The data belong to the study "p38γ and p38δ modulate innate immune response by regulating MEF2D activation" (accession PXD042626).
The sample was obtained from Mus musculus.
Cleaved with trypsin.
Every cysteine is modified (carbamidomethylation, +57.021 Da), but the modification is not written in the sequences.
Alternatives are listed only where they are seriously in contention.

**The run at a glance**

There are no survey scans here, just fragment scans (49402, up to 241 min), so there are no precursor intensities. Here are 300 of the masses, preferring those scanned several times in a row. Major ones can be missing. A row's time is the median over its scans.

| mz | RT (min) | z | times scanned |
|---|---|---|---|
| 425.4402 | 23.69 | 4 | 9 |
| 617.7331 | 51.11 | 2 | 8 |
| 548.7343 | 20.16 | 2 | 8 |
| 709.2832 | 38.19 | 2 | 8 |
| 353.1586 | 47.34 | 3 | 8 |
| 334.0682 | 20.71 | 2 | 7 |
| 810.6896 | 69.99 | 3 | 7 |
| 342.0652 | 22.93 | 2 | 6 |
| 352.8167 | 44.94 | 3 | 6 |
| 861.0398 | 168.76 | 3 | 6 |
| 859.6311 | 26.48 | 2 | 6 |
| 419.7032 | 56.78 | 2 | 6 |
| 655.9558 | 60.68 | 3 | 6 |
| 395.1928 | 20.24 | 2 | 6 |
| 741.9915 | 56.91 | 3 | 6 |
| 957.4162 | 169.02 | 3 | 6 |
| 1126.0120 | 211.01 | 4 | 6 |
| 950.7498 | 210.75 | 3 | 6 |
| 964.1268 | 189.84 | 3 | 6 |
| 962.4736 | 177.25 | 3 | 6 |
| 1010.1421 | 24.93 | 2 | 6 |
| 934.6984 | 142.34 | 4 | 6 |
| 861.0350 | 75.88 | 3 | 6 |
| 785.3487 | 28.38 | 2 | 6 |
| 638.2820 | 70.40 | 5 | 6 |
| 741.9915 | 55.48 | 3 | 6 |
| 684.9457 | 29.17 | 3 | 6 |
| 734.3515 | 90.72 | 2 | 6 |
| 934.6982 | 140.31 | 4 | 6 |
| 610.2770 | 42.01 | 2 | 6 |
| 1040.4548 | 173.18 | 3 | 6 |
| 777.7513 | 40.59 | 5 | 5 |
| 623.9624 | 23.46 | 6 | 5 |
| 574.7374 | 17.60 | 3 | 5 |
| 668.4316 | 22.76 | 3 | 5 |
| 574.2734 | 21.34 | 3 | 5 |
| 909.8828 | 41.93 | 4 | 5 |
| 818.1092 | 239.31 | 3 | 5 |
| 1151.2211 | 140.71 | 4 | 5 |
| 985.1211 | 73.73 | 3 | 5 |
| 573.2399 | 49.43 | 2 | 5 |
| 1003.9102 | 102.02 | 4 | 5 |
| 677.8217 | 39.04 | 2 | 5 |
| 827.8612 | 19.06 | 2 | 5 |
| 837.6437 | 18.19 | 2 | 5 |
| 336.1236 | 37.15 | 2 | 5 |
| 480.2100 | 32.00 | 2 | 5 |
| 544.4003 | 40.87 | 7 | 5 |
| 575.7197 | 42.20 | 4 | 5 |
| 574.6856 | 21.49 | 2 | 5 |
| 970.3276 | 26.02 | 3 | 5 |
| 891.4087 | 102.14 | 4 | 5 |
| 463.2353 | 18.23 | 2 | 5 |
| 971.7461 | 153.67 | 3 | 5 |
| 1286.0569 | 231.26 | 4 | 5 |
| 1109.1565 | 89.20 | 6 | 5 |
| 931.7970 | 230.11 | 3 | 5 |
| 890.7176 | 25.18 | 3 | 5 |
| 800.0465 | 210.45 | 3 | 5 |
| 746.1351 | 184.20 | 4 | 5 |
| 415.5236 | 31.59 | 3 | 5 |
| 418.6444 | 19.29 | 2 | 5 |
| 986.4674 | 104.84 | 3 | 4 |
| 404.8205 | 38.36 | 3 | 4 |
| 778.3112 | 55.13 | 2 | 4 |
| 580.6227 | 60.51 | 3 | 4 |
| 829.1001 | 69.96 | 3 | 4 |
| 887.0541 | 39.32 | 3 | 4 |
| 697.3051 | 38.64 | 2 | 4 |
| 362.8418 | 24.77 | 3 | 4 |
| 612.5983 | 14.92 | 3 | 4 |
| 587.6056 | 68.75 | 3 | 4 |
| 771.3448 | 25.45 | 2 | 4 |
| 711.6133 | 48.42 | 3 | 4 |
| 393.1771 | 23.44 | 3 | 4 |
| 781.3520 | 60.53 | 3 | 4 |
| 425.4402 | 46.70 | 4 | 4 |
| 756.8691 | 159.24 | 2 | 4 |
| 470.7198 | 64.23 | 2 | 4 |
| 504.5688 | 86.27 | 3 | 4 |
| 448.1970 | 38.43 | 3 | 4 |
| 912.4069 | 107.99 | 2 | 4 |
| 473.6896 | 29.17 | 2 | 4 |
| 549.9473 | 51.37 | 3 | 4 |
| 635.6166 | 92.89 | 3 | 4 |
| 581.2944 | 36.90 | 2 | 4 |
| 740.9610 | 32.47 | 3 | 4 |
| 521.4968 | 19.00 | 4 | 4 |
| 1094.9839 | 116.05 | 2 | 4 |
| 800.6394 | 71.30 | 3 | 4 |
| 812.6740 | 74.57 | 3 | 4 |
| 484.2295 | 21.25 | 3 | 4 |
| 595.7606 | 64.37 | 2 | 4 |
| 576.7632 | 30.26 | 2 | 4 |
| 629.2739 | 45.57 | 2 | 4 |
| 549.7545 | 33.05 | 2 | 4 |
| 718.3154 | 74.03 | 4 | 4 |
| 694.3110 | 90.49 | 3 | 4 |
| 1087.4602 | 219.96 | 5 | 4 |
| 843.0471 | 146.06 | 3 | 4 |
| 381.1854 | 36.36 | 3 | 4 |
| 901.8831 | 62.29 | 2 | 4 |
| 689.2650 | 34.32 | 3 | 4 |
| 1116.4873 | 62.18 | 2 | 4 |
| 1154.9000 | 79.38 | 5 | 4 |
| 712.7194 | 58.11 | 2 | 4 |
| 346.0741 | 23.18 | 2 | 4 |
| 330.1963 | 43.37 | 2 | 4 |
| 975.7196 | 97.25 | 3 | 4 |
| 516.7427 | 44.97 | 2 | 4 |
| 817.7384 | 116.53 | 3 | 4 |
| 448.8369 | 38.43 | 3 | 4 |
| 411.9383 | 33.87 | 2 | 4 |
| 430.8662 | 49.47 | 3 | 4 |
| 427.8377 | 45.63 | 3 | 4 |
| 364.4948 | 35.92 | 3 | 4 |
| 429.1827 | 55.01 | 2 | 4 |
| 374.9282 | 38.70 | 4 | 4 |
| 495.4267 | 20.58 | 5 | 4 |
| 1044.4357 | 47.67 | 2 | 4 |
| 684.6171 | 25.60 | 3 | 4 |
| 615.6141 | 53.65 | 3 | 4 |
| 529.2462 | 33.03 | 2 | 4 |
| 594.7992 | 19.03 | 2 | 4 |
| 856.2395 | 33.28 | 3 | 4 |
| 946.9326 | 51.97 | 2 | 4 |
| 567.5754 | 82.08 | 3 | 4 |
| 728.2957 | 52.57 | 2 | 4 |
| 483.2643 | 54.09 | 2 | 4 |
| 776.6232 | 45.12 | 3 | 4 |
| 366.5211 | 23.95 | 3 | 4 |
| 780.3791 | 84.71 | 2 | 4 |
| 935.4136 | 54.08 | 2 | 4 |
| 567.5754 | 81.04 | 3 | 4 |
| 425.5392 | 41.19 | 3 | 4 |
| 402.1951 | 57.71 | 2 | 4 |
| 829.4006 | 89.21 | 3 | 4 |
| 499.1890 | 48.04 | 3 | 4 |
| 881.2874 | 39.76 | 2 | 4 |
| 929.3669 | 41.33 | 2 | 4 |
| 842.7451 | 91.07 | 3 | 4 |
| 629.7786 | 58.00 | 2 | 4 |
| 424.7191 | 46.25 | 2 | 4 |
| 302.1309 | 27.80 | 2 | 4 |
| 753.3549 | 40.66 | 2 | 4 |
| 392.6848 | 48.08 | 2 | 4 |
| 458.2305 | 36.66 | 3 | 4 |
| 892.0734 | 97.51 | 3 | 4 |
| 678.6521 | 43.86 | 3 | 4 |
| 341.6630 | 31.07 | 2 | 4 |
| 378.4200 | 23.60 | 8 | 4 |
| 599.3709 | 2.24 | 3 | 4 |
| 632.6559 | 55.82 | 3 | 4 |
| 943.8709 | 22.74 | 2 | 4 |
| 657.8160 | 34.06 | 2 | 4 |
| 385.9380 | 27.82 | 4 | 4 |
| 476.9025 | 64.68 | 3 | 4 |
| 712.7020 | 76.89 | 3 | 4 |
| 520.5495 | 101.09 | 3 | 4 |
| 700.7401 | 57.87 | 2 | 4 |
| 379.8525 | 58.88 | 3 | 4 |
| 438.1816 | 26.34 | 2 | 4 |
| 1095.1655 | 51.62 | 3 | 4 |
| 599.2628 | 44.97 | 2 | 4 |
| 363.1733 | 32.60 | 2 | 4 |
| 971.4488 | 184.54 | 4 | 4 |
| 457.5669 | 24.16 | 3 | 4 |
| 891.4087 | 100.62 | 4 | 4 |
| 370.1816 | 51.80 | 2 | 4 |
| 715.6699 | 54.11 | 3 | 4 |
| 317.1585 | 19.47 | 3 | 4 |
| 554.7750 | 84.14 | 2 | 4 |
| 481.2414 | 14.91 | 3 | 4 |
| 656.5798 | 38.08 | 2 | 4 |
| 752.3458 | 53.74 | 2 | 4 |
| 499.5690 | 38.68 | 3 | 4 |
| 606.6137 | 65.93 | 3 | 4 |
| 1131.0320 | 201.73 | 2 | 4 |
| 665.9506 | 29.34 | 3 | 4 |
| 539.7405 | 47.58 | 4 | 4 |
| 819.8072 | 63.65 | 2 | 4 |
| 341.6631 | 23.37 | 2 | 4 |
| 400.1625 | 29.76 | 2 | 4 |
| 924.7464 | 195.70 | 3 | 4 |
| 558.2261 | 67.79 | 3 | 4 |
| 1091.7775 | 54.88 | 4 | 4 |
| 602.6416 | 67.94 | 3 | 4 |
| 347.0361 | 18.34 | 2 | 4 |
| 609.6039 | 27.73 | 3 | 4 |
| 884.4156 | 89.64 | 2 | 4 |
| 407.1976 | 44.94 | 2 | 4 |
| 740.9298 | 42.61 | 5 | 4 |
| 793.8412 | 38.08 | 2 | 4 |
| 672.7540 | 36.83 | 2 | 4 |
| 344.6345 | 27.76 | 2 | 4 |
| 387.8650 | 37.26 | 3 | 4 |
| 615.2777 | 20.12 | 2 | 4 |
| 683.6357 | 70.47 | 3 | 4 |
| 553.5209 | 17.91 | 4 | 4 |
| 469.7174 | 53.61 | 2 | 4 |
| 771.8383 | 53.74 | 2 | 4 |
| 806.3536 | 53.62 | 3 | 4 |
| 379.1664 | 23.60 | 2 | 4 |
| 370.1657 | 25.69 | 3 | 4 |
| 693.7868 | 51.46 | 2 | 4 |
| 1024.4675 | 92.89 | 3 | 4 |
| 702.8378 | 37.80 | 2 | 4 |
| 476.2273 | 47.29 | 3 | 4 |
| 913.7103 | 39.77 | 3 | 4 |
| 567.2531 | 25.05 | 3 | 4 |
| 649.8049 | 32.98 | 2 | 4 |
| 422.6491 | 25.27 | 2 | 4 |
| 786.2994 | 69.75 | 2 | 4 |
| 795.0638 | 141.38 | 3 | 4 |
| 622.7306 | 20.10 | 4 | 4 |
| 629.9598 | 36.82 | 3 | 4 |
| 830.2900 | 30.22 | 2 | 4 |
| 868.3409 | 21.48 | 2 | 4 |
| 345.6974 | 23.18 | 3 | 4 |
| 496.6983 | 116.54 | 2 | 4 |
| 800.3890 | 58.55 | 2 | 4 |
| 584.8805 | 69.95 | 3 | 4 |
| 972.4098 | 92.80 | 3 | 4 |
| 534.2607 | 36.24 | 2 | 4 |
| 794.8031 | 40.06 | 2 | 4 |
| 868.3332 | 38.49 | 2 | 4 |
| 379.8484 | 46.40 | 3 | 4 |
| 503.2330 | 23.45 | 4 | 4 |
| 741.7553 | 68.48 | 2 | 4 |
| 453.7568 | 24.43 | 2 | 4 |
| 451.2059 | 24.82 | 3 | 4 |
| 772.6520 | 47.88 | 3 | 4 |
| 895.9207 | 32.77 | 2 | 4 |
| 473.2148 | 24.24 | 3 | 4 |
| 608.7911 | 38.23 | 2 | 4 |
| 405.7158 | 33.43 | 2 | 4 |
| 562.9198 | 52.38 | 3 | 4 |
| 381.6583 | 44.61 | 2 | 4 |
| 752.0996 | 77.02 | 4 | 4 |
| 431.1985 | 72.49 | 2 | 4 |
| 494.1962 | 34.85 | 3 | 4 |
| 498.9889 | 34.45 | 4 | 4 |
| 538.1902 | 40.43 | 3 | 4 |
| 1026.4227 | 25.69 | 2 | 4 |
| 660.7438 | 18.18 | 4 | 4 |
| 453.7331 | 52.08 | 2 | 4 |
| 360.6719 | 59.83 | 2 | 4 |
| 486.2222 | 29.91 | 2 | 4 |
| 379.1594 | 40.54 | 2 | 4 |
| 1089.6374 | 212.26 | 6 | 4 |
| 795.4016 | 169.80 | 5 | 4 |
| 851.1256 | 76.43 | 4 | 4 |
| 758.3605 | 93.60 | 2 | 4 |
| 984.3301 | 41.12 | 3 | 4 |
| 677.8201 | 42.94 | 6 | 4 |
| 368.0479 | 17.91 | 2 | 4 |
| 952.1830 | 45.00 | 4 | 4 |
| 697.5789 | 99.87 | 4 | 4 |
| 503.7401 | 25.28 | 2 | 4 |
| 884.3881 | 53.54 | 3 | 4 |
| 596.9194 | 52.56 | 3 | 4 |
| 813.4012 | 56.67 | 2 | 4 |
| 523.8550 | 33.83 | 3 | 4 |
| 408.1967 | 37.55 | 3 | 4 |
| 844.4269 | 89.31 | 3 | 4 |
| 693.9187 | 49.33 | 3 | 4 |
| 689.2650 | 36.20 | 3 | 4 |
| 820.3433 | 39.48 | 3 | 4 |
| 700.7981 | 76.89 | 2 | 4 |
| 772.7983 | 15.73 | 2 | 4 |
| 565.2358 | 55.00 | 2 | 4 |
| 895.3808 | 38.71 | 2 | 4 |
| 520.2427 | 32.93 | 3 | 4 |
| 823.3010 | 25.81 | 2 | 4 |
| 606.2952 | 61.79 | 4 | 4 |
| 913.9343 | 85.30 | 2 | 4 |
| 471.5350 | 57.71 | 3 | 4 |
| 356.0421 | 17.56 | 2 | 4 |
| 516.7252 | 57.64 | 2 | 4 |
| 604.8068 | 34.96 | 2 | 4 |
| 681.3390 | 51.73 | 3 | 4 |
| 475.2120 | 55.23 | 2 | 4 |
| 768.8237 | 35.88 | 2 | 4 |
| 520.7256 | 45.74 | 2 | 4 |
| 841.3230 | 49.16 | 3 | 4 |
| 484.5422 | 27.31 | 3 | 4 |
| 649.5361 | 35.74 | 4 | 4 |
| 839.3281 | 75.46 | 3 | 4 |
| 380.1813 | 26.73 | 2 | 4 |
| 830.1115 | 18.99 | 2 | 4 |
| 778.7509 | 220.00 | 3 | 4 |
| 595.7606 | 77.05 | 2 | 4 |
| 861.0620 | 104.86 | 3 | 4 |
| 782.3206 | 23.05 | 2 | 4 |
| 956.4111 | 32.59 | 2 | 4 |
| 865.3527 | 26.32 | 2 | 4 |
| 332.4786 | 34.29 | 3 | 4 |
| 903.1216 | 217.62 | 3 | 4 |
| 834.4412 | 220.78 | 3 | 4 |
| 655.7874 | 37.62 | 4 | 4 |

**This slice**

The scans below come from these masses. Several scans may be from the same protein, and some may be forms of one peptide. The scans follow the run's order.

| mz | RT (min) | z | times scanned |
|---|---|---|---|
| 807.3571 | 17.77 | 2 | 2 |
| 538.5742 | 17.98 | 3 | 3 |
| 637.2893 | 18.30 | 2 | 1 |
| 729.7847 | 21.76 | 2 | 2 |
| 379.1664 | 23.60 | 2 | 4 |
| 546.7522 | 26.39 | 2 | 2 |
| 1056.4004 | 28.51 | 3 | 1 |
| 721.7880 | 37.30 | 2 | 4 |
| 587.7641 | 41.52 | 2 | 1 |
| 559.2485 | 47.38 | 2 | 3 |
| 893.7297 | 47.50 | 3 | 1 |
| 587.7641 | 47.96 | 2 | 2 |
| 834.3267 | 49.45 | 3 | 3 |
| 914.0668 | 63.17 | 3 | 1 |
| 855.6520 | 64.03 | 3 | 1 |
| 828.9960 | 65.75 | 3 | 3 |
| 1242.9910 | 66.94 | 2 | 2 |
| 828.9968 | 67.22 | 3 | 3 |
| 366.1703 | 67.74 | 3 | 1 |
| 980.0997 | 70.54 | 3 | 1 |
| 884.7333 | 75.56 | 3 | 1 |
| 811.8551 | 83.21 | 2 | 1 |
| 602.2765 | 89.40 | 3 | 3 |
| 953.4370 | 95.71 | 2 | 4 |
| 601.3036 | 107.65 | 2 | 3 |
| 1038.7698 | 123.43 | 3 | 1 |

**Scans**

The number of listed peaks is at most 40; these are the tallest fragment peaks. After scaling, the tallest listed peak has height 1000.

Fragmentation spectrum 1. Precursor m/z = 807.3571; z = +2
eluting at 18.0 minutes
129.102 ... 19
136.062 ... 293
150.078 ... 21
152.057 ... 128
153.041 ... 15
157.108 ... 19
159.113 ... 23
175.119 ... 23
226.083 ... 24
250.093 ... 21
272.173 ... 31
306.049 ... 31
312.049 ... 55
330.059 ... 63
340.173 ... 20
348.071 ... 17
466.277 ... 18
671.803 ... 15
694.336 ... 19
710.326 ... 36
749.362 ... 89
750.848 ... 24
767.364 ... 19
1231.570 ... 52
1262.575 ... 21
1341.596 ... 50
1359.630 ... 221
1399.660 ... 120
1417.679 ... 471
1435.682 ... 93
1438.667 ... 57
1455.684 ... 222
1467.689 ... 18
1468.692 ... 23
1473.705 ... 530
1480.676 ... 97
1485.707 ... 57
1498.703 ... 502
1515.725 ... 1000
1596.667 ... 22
Rank 1: RNSSSSSS(+79.97)PSERPR
Conf.: 0.15
Not ruled out: RNSSSSSSPS(+79.97)ERPR (confidence 0.10); RNS(+79.97)SSSSSPSERPR (confidence 0.10); RNSSSSS(+79.97)SPSERPR (confidence 0.05); another sequence or form (confidence 0.60)
The fragments leave the site open.
Source protein: Echinoderm microtubule-associated protein-like 3 (Eml3, Q8VC03), if the peptide is right
Ion assignments for the leading candidate:
y1-H2O: 157.108
y1: 175.119
y2: 272.173
b3-H2O: 340.173
b13-H3PO4: 1341.596
y13-H3PO4: 1359.630

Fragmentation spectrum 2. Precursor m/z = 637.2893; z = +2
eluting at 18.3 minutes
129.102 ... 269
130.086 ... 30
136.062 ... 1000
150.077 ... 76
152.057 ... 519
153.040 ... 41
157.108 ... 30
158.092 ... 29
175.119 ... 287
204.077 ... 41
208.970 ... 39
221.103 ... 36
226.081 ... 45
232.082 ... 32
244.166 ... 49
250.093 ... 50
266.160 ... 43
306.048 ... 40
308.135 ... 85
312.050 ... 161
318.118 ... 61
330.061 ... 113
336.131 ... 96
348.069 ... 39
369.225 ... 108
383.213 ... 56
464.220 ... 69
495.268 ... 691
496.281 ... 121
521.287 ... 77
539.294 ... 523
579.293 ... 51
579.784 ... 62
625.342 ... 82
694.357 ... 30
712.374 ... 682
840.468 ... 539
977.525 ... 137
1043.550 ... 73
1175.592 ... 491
Rank 1: DT(+79.97)HKSEIAHR
Conf.: 0.99
Source protein: Albumin (ALB, P02769, Bos taurus), a common contaminant
Ion assignments:
y1-H2O: 157.108
y1-NH3: 158.092
y1: 175.119
b3-H3PO4: 336.131
y3: 383.213
b4-H3PO4: 464.220
y5: 625.342
y6-H2O: 694.357
y6: 712.374
y7: 840.468
y8: 977.525

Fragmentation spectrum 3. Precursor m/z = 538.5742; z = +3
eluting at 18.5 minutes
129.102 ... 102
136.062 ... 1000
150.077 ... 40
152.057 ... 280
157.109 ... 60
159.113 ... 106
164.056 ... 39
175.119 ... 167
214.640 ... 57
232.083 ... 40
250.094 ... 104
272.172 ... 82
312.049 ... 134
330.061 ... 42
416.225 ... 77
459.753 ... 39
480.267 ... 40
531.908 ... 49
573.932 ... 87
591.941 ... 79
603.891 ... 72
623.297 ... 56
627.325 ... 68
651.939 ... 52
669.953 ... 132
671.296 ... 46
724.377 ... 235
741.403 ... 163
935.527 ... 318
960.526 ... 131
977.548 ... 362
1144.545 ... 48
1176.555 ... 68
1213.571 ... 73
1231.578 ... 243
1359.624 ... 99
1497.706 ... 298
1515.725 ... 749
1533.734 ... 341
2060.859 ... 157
Rank 1: RNS(+79.97)SSSSSPSERPR
Conf.: 0.45
Not ruled out: RNSS(+79.97)SSSSPSERPR (confidence 0.10); RNSSS(+79.97)SSSPSERPR (confidence 0.10); RNSSSSSS(+79.97)PSERPR (confidence 0.10); another sequence or form (confidence 0.25)
The fragments leave the site open.
Source protein: Echinoderm microtubule-associated protein-like 3 (Eml3, Q8VC03)
Ion assignments for the leading candidate:
y1-H2O: 157.109
y1: 175.119
y3++: 214.640
y2: 272.172
y12-H3PO4++: 623.297
y5-NH3: 627.325
y6-NH3: 724.377
y6: 741.403
y11: 1176.555
y13-H3PO4: 1359.624

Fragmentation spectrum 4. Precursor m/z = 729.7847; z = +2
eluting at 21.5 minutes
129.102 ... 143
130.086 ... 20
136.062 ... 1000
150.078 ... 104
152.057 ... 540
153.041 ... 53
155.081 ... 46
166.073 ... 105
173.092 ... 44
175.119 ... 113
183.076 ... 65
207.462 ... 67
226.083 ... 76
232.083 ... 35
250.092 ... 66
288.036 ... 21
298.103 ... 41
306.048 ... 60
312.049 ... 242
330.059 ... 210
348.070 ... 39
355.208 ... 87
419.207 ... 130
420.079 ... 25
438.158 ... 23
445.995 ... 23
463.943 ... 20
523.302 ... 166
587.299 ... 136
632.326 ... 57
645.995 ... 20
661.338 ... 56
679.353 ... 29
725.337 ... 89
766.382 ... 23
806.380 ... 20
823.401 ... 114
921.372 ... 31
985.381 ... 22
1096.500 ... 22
Rank 1: EADGTGSSS(+79.97)PAPM(+15.99)R
Conf.: 0.50
Not ruled out: EADGTGS(+79.97)SSPAPM(+15.99)R (confidence 0.25); EADGTGSS(+79.97)SPAPM(+15.99)R (confidence 0.15)
The fragments leave the site open.
Source protein: Coiled-coil domain-containing protein 88B (Ccdc88b, Q4QRL3)
Ion assignments for the leading candidate:
a2: 173.092
y1: 175.119
b2-H2O: 183.076
b3-H2O: 298.103
y3-CH4SO: 355.208
y3: 419.207
y5-CH4SO: 523.302
y5: 587.299
y9: 985.381

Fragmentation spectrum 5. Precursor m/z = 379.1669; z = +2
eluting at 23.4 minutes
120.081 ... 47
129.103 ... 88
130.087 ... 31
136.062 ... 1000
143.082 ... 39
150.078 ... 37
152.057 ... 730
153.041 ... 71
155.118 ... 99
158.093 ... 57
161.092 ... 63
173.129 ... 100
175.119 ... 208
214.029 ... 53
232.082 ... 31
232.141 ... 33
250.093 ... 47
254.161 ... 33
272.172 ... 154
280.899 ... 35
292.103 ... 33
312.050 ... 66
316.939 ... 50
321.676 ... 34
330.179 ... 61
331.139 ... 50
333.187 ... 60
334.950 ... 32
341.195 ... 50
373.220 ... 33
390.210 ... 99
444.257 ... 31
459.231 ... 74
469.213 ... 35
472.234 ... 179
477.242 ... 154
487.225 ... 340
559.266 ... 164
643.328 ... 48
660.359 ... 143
Rank 1: S(+79.97)LSGTGR
Conf.: 0.98
Source protein: Uncharacterized protein KIAA0930 homolog (Q3UE31)
Ion assignments:
y1-NH3: 158.093
y1: 175.119
y2: 232.141
parent-H3PO4++: 330.179
y3: 333.187
y4: 390.210
y5-H2O: 459.231
y5: 477.242

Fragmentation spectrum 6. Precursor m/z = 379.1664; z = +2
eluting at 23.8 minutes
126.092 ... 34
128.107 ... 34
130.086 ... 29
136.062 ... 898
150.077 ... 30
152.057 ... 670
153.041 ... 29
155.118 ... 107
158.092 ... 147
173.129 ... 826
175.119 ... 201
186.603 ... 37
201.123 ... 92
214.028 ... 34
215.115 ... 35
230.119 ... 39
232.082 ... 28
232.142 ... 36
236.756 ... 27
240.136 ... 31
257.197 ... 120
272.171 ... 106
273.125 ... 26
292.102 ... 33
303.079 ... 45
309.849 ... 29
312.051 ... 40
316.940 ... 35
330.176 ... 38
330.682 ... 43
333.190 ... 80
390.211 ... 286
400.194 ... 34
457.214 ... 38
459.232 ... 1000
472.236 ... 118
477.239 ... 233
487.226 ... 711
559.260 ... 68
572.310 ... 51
The same precursor as scan 5 and at about the same time. A modification may sit on another residue here, which would move the fragments between the two sites. The peaks in common include scan 5's y1, y2, y3 and y4.
Rank 1: SLS(+79.97)GTGR
Conf.: 0.95
Not ruled out: S(+79.97)LSGTGR (confidence 0.05)
The fragments leave the site open.
Source protein: Uncharacterized protein KIAA0930 homolog (Q3UE31)
Ion assignments for the leading candidate:
y1-NH3: 158.092
a2: 173.129
y1: 175.119
y4-H2O++: 186.603
b2: 201.123
y2-NH3: 215.115
y5-H3PO4++: 230.119
y2: 232.142
parent-H3PO4++: 330.176
y3: 333.190
y4: 390.211
y5-H3PO4: 459.232
y6-H3PO4: 572.310

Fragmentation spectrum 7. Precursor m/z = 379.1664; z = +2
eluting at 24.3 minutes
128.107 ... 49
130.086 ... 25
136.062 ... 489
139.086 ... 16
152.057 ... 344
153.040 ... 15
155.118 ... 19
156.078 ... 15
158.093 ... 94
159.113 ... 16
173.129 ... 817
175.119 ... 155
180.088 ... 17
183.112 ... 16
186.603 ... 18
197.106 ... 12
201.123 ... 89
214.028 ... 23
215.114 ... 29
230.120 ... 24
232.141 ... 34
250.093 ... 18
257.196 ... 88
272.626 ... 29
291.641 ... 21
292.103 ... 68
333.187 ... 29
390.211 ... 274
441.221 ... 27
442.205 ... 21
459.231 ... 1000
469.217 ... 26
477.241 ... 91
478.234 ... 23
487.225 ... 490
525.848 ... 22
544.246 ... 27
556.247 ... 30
Same precursor as scan 6 and at about the same time. The peaks in common include that scan's b2, y1, y2, y3 and y4.
Rank 1: SLS(+79.97)GTGR
Conf.: 0.90
Not ruled out: S(+79.97)LSGTGR (confidence 0.05)
The fragments leave the site open.
Source protein: Uncharacterized protein KIAA0930 homolog (Q3UE31)
Ion assignments for the leading candidate:
y1-NH3: 158.093
a2: 173.129
y1: 175.119
b2-H2O: 183.112
y4-H2O++: 186.603
b2: 201.123
y2-NH3: 215.114
y5-H3PO4++: 230.120
y2: 232.141
y3: 333.187
y4: 390.211
y5-H3PO4: 459.231

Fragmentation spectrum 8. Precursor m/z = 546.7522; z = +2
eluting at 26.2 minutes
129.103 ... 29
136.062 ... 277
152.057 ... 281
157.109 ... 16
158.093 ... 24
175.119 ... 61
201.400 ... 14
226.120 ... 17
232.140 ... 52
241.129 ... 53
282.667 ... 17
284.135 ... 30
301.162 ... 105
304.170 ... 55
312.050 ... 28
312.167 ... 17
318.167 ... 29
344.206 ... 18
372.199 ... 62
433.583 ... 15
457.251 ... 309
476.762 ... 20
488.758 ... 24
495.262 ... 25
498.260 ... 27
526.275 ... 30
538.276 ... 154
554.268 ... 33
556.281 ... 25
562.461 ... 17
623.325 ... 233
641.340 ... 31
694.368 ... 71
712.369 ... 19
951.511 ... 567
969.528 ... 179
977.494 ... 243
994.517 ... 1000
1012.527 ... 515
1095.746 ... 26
Rank 1: unassigned

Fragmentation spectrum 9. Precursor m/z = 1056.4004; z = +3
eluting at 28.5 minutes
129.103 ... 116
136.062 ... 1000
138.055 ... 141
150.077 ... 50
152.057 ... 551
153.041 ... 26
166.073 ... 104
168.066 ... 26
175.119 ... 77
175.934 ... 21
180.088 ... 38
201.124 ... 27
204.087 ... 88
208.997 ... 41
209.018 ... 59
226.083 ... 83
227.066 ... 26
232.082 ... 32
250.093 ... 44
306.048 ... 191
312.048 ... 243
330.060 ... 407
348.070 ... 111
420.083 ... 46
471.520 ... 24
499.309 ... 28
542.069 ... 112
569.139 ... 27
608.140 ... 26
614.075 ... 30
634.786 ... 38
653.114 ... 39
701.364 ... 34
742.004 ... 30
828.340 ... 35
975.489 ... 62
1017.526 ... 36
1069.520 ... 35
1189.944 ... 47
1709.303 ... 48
Rank 1: VTNDSSSSSSSSSS(+79.97)DSDSDGEEHDSDRAPR
Conf.: 0.05
Not ruled out: VTNDSSSSSSSSSSDS(+79.97)DSDGEEHDSDRAPR (confidence 0.05); VTNDSSSSS(+79.97)SSSSSDSDSDGEEHDSDRAPR (confidence 0.05); VTNDSSSS(+79.97)SSSSSSDSDSDGEEHDSDRAPR (confidence 0.05); another sequence or form (confidence 0.80)
The fragments leave the site open.
Source protein: NADH:ubiquinone oxidoreductase core subunit V3 (Ndufv3, Q3U422), if the peptide is right
Ion assignments for the leading candidate:
y1: 175.119
b2: 201.124
y4: 499.309
y11++: 634.786
y6: 701.364
y15-NH3++: 828.340
y23-H3PO4++: 1189.944

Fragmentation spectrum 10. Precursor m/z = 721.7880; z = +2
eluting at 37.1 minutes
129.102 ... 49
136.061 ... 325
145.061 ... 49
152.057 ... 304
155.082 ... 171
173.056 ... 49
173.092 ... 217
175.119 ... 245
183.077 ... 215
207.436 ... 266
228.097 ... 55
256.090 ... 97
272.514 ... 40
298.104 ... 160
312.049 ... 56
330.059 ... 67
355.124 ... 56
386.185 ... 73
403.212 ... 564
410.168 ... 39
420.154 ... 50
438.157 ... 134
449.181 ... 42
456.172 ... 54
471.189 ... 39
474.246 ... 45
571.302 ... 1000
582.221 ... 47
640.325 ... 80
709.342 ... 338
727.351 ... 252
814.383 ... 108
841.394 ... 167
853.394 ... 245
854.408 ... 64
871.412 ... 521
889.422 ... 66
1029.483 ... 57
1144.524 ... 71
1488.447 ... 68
Rank 1: EADGTGSSS(+79.97)PAPMR
Conf.: 0.95
Source protein: Coiled-coil domain-containing protein 88B (Ccdc88b, Q4QRL3)
Ion assignments:
int(GS): 145.061
int(DG): 173.056
a2: 173.092
y1: 175.119
b2-H2O: 183.077
b3-H2O: 298.104
b4-H2O: 355.124
y3-NH3: 386.185
y3: 403.212
b5-H2O: 456.172
y4: 474.246
y5: 571.302
y6-H3PO4: 640.325
y7-H3PO4: 727.351
y8-H3PO4: 814.383
y9-H3PO4: 871.412
y11-H3PO4: 1029.483
y12-H3PO4: 1144.524

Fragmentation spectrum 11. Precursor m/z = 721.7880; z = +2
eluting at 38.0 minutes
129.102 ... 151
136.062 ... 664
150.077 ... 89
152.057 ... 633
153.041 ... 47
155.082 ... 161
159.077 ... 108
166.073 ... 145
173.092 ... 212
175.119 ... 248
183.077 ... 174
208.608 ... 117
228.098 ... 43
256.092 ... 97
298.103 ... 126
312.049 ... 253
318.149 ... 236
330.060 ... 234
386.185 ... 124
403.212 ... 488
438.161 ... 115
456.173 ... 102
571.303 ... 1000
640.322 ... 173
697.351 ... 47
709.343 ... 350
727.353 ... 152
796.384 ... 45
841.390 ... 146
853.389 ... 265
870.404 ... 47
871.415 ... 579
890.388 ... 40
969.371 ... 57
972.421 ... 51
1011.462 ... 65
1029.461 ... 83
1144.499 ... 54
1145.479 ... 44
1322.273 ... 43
The same precursor as scan 10. Recurring here: that scan's y1, y3 and y5.
Rank 1: EADGTGSSS(+79.97)PAPMR
Conf.: 0.95
Source protein: Coiled-coil domain-containing protein 88B (Ccdc88b, Q4QRL3)
Ion assignments:
int(GT): 159.077
a2: 173.092
y1: 175.119
b2-H2O: 183.077
b3-H2O: 298.103
y3-NH3: 386.185
y3: 403.212
b5-H2O: 456.173
y5: 571.303
y6-H3PO4: 640.322
y7-H3PO4: 727.353
y9-H3PO4: 871.415
y9: 969.371
y11-H3PO4: 1029.461
y12-H3PO4: 1144.499

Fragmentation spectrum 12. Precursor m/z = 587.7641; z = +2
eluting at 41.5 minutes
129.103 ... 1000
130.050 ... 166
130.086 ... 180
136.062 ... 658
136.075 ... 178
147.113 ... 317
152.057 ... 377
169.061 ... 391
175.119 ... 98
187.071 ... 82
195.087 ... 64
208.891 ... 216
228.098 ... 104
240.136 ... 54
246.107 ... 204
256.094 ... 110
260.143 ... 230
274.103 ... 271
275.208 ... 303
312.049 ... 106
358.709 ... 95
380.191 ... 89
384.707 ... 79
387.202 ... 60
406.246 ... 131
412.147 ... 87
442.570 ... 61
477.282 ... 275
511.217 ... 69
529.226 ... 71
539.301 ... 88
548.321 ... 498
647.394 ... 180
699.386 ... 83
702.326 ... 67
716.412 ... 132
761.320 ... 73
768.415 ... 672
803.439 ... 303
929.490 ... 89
Rank 1: (+42.01)-SGSSS(+79.97)VAAMKK
Conf.: 0.98
Source protein: Guanine nucleotide-binding protein G(I)/G(S)/G(O) subunit gamma-5 (Gng5, Q80SZ7)
Ion assignments:
y1-H2O: 129.103
b1: 130.050
y1-NH3: 130.086
y1: 147.113
b2-H2O: 169.061
b2: 187.071
a3: 246.107
b3-H2O: 256.094
int(MK): 260.143
b3: 274.103
y2: 275.208
y7-H3PO4++: 358.709
y3: 406.246
y4: 477.282
b6-H3PO4: 529.226
y5: 548.321
y6: 647.394
y7-H3PO4: 716.412
y8-H3PO4: 803.439

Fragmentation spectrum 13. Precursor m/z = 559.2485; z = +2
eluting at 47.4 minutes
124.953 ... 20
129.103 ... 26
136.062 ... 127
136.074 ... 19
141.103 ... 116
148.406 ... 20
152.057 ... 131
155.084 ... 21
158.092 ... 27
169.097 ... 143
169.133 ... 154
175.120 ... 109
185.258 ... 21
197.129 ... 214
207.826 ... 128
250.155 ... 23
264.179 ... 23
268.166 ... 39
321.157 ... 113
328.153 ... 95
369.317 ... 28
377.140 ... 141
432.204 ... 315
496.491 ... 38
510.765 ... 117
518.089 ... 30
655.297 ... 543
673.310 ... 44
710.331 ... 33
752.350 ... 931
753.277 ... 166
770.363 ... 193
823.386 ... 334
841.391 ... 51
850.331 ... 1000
Rank 1: VPAPPGS(+79.97)PCR
Conf.: 0.99
Source protein: Protein PML (Pml, Q60953)
Ion assignments:
int(PA-CO): 141.103
y1-NH3: 158.092
int(PA): 169.097
a2: 169.133
y1: 175.120
b2: 197.129
b3-H2O: 250.155
b3: 268.166
y6-H3PO4++: 328.153
y6++: 377.140
y3: 432.204
y6-H3PO4: 655.297
y7-H3PO4: 752.350
y6: 753.277
y8-H3PO4: 823.386
y7: 850.331

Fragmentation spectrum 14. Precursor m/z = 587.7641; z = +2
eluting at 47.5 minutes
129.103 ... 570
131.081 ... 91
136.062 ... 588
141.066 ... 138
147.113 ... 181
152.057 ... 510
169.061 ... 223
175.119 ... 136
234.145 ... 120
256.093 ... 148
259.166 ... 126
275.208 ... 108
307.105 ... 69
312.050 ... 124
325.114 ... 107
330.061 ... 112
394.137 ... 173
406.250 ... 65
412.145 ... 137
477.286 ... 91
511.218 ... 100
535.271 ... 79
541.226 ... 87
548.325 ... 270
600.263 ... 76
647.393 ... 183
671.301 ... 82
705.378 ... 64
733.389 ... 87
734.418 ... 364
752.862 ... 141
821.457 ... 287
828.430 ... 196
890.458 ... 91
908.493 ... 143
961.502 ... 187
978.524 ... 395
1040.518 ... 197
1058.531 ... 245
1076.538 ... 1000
Same precursor as scan 12, but 6 min later. A modification may sit on another residue here, which would move the fragments between the two sites. Recurring here: scan 12's y1, y2, y3, y4, y5 and y6.
Rank 1: (+42.01)-S(+79.97)GSSSVAAMKK
Conf.: 0.95
Source protein: Guanine nucleotide-binding protein G(I)/G(S)/G(O) subunit gamma-5 (Gng5, Q80SZ7)
Ion assignments:
y1-H2O: 129.103
y1: 147.113
b2-H3PO4: 169.061
b3-H3PO4: 256.093
y2: 275.208
y3: 406.250
y4: 477.286
y5: 548.325
b7-H3PO4: 600.263
y6: 647.393
b8-H3PO4: 671.301
y7: 734.418
y8: 821.457
y9: 908.493

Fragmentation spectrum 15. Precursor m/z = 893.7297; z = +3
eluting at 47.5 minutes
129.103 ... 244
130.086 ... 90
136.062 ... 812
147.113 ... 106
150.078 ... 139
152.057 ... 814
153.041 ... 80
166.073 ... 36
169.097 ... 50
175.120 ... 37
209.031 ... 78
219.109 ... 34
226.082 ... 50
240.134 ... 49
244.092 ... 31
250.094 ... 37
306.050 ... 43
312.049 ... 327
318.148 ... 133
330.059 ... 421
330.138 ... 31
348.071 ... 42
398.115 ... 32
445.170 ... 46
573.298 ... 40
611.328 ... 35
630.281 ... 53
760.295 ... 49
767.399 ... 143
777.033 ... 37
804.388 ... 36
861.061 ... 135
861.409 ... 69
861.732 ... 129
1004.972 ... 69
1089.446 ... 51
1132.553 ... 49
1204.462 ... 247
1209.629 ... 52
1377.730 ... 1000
Rank 1: SGGQDKGSQEDDPAASQRPPSNS(+79.97)GVK
Conf.: 0.45
Not ruled out: SGGQDKGSQEDDPAASQRPPS(+79.97)NSGVK (confidence 0.40)
The fragments leave the site open.
Source protein: Transcription factor 20 (Tcf20, Q9EPQ8)
Ion assignments for the leading candidate:
y1-H2O: 129.103
y1-NH3: 130.086
y1: 147.113
int(PAA): 240.134
b4: 330.138
b5: 445.170
y6-H3PO4: 573.298
int(PAASQR): 611.328
b7: 630.281
y8-H3PO4: 767.399
y16-H3PO4++: 804.388
parent-H3PO4+++: 861.061
y20-H3PO4++: 1004.972
b11: 1089.446
b12: 1204.462
y12-H3PO4: 1209.629
y14-H3PO4: 1377.730

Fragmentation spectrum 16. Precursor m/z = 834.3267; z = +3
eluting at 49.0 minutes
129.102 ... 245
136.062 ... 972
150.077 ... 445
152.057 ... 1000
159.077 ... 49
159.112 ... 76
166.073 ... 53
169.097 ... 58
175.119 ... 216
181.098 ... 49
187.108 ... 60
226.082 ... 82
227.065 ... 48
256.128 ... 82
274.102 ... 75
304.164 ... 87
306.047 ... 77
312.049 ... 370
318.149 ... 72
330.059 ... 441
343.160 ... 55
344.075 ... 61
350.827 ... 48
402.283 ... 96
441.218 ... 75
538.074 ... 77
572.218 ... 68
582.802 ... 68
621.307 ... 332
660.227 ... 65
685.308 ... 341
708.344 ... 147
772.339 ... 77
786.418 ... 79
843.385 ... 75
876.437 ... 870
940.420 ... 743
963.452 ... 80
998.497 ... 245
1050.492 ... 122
Rank 1: VSTGDTSPCGTEDSS(+79.97)PASPM(+15.99)HER
Conf.: 0.40
Not ruled out: VSTGDTS(+79.97)PCGTEDSSPASPM(+15.99)HER (confidence 0.20); VSTGDTSPCGTEDS(+79.97)SPASPM(+15.99)HER (confidence 0.15); another sequence or form (confidence 0.25)
The fragments leave the site open.
Source protein: Uncharacterized protein KIAA0930 homolog (Q3UE31), if the peptide is right
Ion assignments for the leading candidate:
a2: 159.112
b2-H2O: 169.097
y1: 175.119
b2: 187.108
int(PAS): 256.128
int(TGD): 274.102
y2: 304.164
y5++: 343.160
y3: 441.218
y5-CH4SO: 621.307
int(PCGTED): 660.227
y5: 685.308
y6-CH4SO: 708.344
y6: 772.339
y7: 843.385
y8-CH4SO: 876.437
y8: 940.420

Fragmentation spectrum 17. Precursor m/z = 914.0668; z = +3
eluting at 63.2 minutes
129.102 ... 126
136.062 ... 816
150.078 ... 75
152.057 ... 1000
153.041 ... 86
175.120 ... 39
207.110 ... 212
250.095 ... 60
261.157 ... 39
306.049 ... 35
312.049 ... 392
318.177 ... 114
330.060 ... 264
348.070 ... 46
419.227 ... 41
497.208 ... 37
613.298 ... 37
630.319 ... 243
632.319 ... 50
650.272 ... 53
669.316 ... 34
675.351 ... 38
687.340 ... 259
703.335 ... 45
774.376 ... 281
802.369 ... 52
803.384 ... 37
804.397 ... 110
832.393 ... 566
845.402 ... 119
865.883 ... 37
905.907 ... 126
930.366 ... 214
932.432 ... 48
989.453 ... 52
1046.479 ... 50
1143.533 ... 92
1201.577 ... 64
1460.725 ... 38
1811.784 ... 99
Rank 1: ARTS(+79.97)SFAEPGGGGGGGGGGPGGSASGPGGTGGGK
Conf.: 0.35
Not ruled out: ARTSS(+79.97)FAEPGGGGGGGGGGPGGSASGPGGTGGGK (confidence 0.35); ART(+79.97)SSFAEPGGGGGGGGGGPGGSASGPGGTGGGK (confidence 0.20)
The fragments leave the site open.
Source protein: Glycogen synthase kinase-3 alpha (Gsk3a, Q2NL51)
Ion assignments for the leading candidate:
y1-H2O: 129.102
y3: 261.157
y4: 318.177
y5: 419.227
y8-NH3: 613.298
y8: 630.319
b6-H3PO4: 632.319
y9: 687.340
y10: 774.376
b8-H3PO4: 832.393
y11: 845.402
y26++: 905.907
b8: 930.366
y12: 932.432
y13: 989.453
y14: 1046.479
y15: 1143.533

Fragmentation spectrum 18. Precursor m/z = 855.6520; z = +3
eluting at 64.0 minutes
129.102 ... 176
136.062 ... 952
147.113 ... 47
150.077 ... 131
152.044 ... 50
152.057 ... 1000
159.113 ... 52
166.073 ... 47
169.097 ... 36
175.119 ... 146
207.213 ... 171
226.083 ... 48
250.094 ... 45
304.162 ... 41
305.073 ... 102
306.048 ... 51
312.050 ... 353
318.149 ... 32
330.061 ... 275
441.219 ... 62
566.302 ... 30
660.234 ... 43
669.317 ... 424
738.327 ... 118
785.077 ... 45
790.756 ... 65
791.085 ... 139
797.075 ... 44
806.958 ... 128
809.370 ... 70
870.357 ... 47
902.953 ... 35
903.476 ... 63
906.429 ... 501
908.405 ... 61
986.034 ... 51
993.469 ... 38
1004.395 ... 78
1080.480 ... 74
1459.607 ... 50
Rank 1: VSTGDTS(+79.97)PCGTEDSSPAS(+79.97)PMHER
Conf.: 0.45
Not ruled out: VS(+79.97)TGDTSPCGTEDSSPAS(+79.97)PMHER (confidence 0.25); VSTGDT(+79.97)SPCGTEDSSPAS(+79.97)PMHER (confidence 0.10); VST(+79.97)GDTSPCGTEDSSPAS(+79.97)PMHER (confidence 0.05)
The fragments leave the site open.
Source protein: Uncharacterized protein KIAA0930 homolog (Q3UE31)
Ion assignments for the leading candidate:
a2: 159.113
b2-H2O: 169.097
y1: 175.119
y2: 304.162
y3: 441.219
int(PCGTED): 660.234
y5: 669.317
y6-H3PO4: 738.327
y7-H3PO4: 809.370
y16-H3PO4++: 870.357
y8-H3PO4: 906.429
y9-H3PO4: 993.469
y8: 1004.395
y10-H3PO4: 1080.480

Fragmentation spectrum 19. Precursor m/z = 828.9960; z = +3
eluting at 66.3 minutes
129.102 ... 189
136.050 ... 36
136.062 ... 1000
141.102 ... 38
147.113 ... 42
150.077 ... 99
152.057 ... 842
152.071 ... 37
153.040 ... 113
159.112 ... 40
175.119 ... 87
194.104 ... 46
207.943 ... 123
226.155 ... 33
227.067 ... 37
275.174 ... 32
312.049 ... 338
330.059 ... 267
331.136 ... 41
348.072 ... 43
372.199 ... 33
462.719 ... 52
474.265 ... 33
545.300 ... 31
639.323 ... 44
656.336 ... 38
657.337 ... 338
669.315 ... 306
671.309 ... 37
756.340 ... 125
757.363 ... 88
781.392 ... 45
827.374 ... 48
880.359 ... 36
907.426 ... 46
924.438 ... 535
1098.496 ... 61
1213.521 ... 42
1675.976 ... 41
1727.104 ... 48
Rank 1: VSTGDTS(+79.97)PCGTEDSSPASPMHER
Conf.: 0.55
Not ruled out: VSTGDT(+79.97)SPCGTEDSSPASPMHER (confidence 0.10); VSTGDTSPCGT(+79.97)EDSSPASPMHER (confidence 0.10); VS(+79.97)TGDTSPCGTEDSSPASPMHER (confidence 0.05); another sequence or form (confidence 0.20)
The fragments leave the site open.
Source protein: Uncharacterized protein KIAA0930 homolog (Q3UE31)
Ion assignments for the leading candidate:
a2: 159.112
y1: 175.119
y8++: 462.719
y5: 669.315
y6: 756.340
y7: 827.374
y8-NH3: 907.426
y8: 924.438
y10: 1098.496
y11: 1213.521

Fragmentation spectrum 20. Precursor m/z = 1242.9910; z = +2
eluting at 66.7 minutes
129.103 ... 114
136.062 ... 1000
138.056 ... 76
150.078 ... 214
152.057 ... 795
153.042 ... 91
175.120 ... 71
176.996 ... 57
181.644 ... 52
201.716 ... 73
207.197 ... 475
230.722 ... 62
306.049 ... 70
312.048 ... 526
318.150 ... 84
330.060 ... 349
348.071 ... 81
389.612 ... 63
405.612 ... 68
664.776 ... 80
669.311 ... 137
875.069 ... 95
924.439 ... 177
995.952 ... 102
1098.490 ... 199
Rank 1: VSTGDTSPCGT(+79.97)EDSSPASPMHER
Conf.: 0.20
Not ruled out: VSTGDTS(+79.97)PCGTEDSSPASPMHER (confidence 0.10); VS(+79.97)TGDTSPCGTEDSSPASPMHER (confidence 0.10); VSTGDT(+79.97)SPCGTEDSSPASPMHER (confidence 0.10); another sequence or form (confidence 0.50)
The fragments leave the site open.
Source protein: Uncharacterized protein KIAA0930 homolog (Q3UE31), if the peptide is right
Ion assignments for the leading candidate:
y1: 175.120
y5: 669.311
y8: 924.439
y10: 1098.490

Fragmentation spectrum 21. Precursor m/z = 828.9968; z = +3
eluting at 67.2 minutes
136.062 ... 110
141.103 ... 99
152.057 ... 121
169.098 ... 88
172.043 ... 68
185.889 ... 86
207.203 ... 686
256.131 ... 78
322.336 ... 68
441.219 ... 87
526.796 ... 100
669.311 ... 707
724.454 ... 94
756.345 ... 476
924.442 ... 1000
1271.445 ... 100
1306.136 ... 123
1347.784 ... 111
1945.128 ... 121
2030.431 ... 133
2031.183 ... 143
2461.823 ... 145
Rank 1: VSTGDTSPCGTEDSS(+79.97)PASPMHER
Conf.: 0.25
Not ruled out: VSTGDTS(+79.97)PCGTEDSSPASPMHER (confidence 0.15); VS(+79.97)TGDTSPCGTEDSSPASPMHER (confidence 0.10); VSTGDTSPCGTEDS(+79.97)SPASPMHER (confidence 0.05); another sequence or form (confidence 0.45)
The fragments leave the site open.
Source protein: Uncharacterized protein KIAA0930 homolog (Q3UE31), if the peptide is right
Ion assignments for the leading candidate:
b2-H2O: 169.098
int(PAS): 256.131
y3: 441.219
y5: 669.311
y6: 756.345
y8: 924.442

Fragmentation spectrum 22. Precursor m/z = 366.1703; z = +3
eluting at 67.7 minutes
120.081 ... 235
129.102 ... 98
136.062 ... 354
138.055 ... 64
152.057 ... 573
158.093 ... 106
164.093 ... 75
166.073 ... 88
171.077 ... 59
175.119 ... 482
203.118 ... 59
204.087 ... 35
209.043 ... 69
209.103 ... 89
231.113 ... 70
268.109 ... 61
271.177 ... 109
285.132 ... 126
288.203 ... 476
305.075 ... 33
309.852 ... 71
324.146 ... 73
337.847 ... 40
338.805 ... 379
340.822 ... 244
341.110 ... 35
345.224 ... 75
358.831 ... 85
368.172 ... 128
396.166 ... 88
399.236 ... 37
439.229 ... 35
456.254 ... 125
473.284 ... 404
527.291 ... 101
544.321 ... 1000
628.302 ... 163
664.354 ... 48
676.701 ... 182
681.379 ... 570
Rank 1: S(+79.97)TFHAGQLR
Conf.: 0.75
Not ruled out: ST(+79.97)FHAGQLR (confidence 0.25)
The fragments leave the site open.
Source protein: Serine/threonine-protein kinase MARK2 (Mark2, Q05512)
Ion assignments for the leading candidate:
imm(F): 120.081
y1-NH3: 158.093
b2-H3PO4: 171.077
y1: 175.119
int(HA): 209.103
y2-NH3: 271.177
int(FH): 285.132
y2: 288.203
y3-NH3: 399.236
y4-NH3: 456.254
y4: 473.284
y5-NH3: 527.291
y5: 544.321
y6-NH3: 664.354
y6: 681.379

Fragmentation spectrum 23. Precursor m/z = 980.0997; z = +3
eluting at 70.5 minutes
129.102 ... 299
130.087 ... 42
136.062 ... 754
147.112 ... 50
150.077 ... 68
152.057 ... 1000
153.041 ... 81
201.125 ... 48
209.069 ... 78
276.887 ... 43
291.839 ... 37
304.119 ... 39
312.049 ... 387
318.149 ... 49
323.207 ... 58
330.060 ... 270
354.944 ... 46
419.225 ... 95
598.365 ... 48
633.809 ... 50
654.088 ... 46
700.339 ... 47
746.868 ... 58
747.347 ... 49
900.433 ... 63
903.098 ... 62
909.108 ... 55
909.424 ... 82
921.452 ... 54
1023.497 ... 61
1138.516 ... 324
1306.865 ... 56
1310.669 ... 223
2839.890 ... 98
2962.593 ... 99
Rank 1: LSTS(+79.97)PATRDEAAS(+79.97)PGAKDTSLSSEGNTK
Conf.: 0.50
Not ruled out: LST(+79.97)SPATRDEAAS(+79.97)PGAKDTSLSSEGNTK (confidence 0.10); LST(+79.97)S(+79.97)PATRDEAASPGAKDTSLSSEGNTK (confidence 0.10); LSTS(+79.97)PAT(+79.97)RDEAASPGAKDTSLSSEGNTK (confidence 0.05); another sequence or form (confidence 0.25)
The fragments leave the site open.
Source protein: Transcription factor 20 (Tcf20, Q9EPQ8), if the peptide is right
Ion assignments for the leading candidate:
y1-H2O: 129.102
y1-NH3: 130.087
y1: 147.112
b2: 201.125
y6++: 318.149
y4: 419.225
y12++: 633.809
b18-H3PO4++: 909.424
y10: 1023.497
y11: 1138.516

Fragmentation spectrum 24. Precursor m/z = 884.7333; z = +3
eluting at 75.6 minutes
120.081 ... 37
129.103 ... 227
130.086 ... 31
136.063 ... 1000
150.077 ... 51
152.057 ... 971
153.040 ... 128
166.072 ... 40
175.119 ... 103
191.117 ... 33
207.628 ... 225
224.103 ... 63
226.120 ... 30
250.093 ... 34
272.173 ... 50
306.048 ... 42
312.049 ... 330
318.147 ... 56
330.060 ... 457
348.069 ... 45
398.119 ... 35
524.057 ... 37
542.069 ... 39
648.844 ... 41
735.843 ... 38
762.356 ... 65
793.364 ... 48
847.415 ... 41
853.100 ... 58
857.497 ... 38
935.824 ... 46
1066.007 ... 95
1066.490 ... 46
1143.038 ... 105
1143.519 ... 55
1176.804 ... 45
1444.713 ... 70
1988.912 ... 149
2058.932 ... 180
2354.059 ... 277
Rank 1: SLS(+79.97)PGAASSSSGDGDGKEGLEEPKGPR
Conf.: 0.45
Not ruled out: S(+79.97)LSPGAASSSSGDGDGKEGLEEPKGPR (confidence 0.40)
The fragments leave the site open.
Source protein: Zinc finger protein AEBP2 (Aebp2, Q9Z248)
Ion assignments for the leading candidate:
y1: 175.119
y2: 272.173
y12++: 648.844
y24+++: 762.356
y22++: 1066.007
y24++: 1143.038
y20: 1988.912
y25-H3PO4: 2354.059

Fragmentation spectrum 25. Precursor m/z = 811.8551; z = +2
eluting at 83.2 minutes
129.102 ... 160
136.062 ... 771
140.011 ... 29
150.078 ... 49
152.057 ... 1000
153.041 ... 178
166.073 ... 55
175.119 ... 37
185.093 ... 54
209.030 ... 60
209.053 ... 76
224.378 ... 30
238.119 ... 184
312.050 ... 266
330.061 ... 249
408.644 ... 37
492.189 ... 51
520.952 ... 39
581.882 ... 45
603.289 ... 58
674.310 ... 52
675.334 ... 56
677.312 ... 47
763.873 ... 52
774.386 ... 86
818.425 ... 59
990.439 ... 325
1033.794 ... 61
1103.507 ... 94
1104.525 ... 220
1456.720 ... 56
Rank 1: SPS(+79.97)PAIGCVAGADANR
Conf.: 0.75
Not ruled out: S(+79.97)PSPAIGCVAGADANR (confidence 0.15)
The fragments leave the site open.
Source protein: Hyccin (Hycc1, Q6P9N1)
Ion assignments for the leading candidate:
y1: 175.119
b2: 185.093
y6: 603.289
y7: 674.310
y10: 990.439
y11: 1103.507

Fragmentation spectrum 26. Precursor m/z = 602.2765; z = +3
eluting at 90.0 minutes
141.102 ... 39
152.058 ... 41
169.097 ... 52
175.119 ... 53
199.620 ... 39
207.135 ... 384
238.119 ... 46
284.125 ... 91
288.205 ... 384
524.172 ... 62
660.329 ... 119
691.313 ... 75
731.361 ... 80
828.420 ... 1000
Rank 1: STS(+79.97)PAPADVAPAQEDLR
Conf.: 0.60
Not ruled out: S(+79.97)TSPAPADVAPAQEDLR (confidence 0.15); ST(+79.97)SPAPADVAPAQEDLR (confidence 0.10)
The fragments leave the site open.
Source protein: Ras GTPase-activating protein-binding protein 1 (G3bp1, P97855)
Ion assignments for the leading candidate:
int(PA-CO): 141.102
int(PA): 169.097
y1: 175.119
int(PAD): 284.125
y2: 288.205
b5: 524.172
y5: 660.329
y6: 731.361
y7: 828.420

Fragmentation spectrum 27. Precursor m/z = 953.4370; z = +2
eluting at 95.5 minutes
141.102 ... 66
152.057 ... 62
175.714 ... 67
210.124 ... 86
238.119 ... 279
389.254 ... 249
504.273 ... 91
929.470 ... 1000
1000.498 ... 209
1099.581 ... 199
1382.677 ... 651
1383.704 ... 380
Rank 1: STS(+79.97)PAPADVAPAQEDLRT
Conf.: 0.65
Not ruled out: S(+79.97)TSPAPADVAPAQEDLRT (confidence 0.10); ST(+79.97)SPAPADVAPAQEDLRT (confidence 0.10)
The fragments leave the site open.
Source protein: Ras GTPase-activating protein-binding protein 1 (G3bp1, P97855)
Ion assignments for the leading candidate:
y3: 389.254
y4: 504.273
y8: 929.470
y9: 1000.498
y10: 1099.581
y13: 1382.677

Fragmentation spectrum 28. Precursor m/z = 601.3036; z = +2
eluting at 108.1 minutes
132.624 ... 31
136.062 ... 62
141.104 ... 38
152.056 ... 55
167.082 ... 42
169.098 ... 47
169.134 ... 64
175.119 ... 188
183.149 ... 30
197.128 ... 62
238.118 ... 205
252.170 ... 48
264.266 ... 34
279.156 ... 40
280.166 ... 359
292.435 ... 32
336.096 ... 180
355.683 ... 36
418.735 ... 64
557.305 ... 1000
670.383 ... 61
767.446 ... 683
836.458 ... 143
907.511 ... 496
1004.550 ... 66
Rank 1: VPAS(+79.97)PLPGLDR
Conf.: 0.99
Source protein: Serine/threonine-protein kinase MARK2 (Mark2, Q05512)
Ion assignments:
int(PA-CO): 141.104
int(PA): 169.098
a2: 169.134
y1: 175.119
b2: 197.128
y5++: 279.156
int(PAS(+79.97)): 336.096
y8-H3PO4++: 418.735
y5: 557.305
y6: 670.383
y7: 767.446
y8-H3PO4: 836.458
y10-H3PO4: 1004.550

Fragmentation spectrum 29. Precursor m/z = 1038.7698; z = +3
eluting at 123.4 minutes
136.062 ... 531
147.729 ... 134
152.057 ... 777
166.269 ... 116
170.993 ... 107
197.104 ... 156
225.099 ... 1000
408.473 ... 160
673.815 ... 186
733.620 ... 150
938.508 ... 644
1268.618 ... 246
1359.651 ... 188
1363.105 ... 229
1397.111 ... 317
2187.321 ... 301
Rank 1: SHS(+79.97)ANDSEEFFREDDSGADLHNATNLR
Conf.: 0.35
Not ruled out: SHSANDS(+79.97)EEFFREDDSGADLHNATNLR (confidence 0.20); another sequence or form (confidence 0.45)
The fragments leave the site open.
Source protein: Uncharacterized protein KIAA0930 homolog (Q3UE31), if the peptide is right
Ion assignments for the leading candidate:
a2: 197.104
b2: 225.099
y8: 938.508
y12: 1268.618

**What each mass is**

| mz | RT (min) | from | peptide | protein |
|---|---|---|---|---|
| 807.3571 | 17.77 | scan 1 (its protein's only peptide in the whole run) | RNSSSSSS(+79.97)PSERPR (only a guess) | Eml3, if the peptide is right (rests on one peptide) |
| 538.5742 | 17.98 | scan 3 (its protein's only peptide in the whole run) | RNS(+79.97)SSSSSPSERPR (site uncertain) | Eml3 (rests on one peptide) |
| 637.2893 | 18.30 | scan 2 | DT(+79.97)HKSEIAHR | ALB of Bos taurus, a contaminant |
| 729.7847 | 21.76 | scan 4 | EADGTGSSS(+79.97)PAPM(+15.99)R (site uncertain) | Ccdc88b |
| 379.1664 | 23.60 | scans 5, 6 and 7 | S(+79.97)LSGTGR | Uncharacterized protein KIAA0930 homolog (Q3UE31) |
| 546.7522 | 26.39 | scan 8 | unknown | - |
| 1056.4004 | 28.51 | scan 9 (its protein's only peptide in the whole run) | VTNDSSSSSSSSSS(+79.97)DSDSDGEEHDSDRAPR (only a guess) | Ndufv3, if the peptide is right (rests on one peptide) |
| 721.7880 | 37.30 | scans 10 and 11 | EADGTGSSS(+79.97)PAPMR | Ccdc88b |
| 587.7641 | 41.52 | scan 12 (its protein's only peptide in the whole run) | (+42.01)-SGSSS(+79.97)VAAMKK | Gng5 (rests on one peptide) |
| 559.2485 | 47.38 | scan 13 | VPAPPGS(+79.97)PCR | Pml |
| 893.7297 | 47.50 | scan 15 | SGGQDKGSQEDDPAASQRPPSNS(+79.97)GVK (site uncertain) | Tcf20 |
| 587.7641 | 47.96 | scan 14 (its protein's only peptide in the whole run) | (+42.01)-S(+79.97)GSSSVAAMKK | Gng5 (rests on one peptide) |
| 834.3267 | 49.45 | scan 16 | VSTGDTSPCGTEDSS(+79.97)PASPM(+15.99)HER (only a guess) | Uncharacterized protein KIAA0930 homolog (Q3UE31), if the peptide is right |
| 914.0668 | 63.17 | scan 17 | ARTS(+79.97)SFAEPGGGGGGGGGGPGGSASGPGGTGGGK (site uncertain) | Gsk3a |
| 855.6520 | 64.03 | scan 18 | VSTGDTS(+79.97)PCGTEDSSPAS(+79.97)PMHER (site uncertain) | Uncharacterized protein KIAA0930 homolog (Q3UE31) |
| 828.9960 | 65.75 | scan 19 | VSTGDTS(+79.97)PCGTEDSSPASPMHER (site uncertain) | Uncharacterized protein KIAA0930 homolog (Q3UE31) |
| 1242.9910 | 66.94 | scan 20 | VSTGDTSPCGT(+79.97)EDSSPASPMHER (only a guess) | Uncharacterized protein KIAA0930 homolog (Q3UE31), if the peptide is right |
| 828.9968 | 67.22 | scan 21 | VSTGDTSPCGTEDSS(+79.97)PASPMHER (only a guess) | Uncharacterized protein KIAA0930 homolog (Q3UE31), if the peptide is right |
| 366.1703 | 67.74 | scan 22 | S(+79.97)TFHAGQLR (site uncertain) | Mark2 |
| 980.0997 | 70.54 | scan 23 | LSTS(+79.97)PATRDEAAS(+79.97)PGAKDTSLSSEGNTK (uncertain) | Tcf20, if the peptide is right |
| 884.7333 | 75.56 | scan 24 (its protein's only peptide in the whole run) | SLS(+79.97)PGAASSSSGDGDGKEGLEEPKGPR (site uncertain) | Aebp2 (rests on one peptide) |
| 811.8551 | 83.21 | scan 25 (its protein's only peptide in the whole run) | SPS(+79.97)PAIGCVAGADANR (site uncertain) | Hycc1 (rests on one peptide) |
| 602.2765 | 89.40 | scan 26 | STS(+79.97)PAPADVAPAQEDLR (site uncertain) | G3bp1 |
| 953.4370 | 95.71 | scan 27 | STS(+79.97)PAPADVAPAQEDLRT (site uncertain) | G3bp1 |
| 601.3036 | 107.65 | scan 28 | VPAS(+79.97)PLPGLDR | Mark2 |
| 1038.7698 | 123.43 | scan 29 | SHS(+79.97)ANDSEEFFREDDSGADLHNATNLR (only a guess) | Uncharacterized protein KIAA0930 homolog (Q3UE31), if the peptide is right |

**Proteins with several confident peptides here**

- Scans 5, 6, 7, 18 and 19: 2 peptides of Uncharacterized protein KIAA0930 homolog (Q3UE31). These scans cover residues 262-284 and 351-357 of its 404 residues. Scans 16, 20, 21 and 29 may belong here too.
- Scans 22 and 28: 2 peptides of Serine/threonine-protein kinase MARK2 (Mark2, Q05512). These scans cover residues 450-460 and 592-600 of its 776 residues.
- Scans 26 and 27: 2 peptides of Ras GTPase-activating protein-binding protein 1 (G3bp1, P97855). These scans cover residues 229-246 of its 465 residues.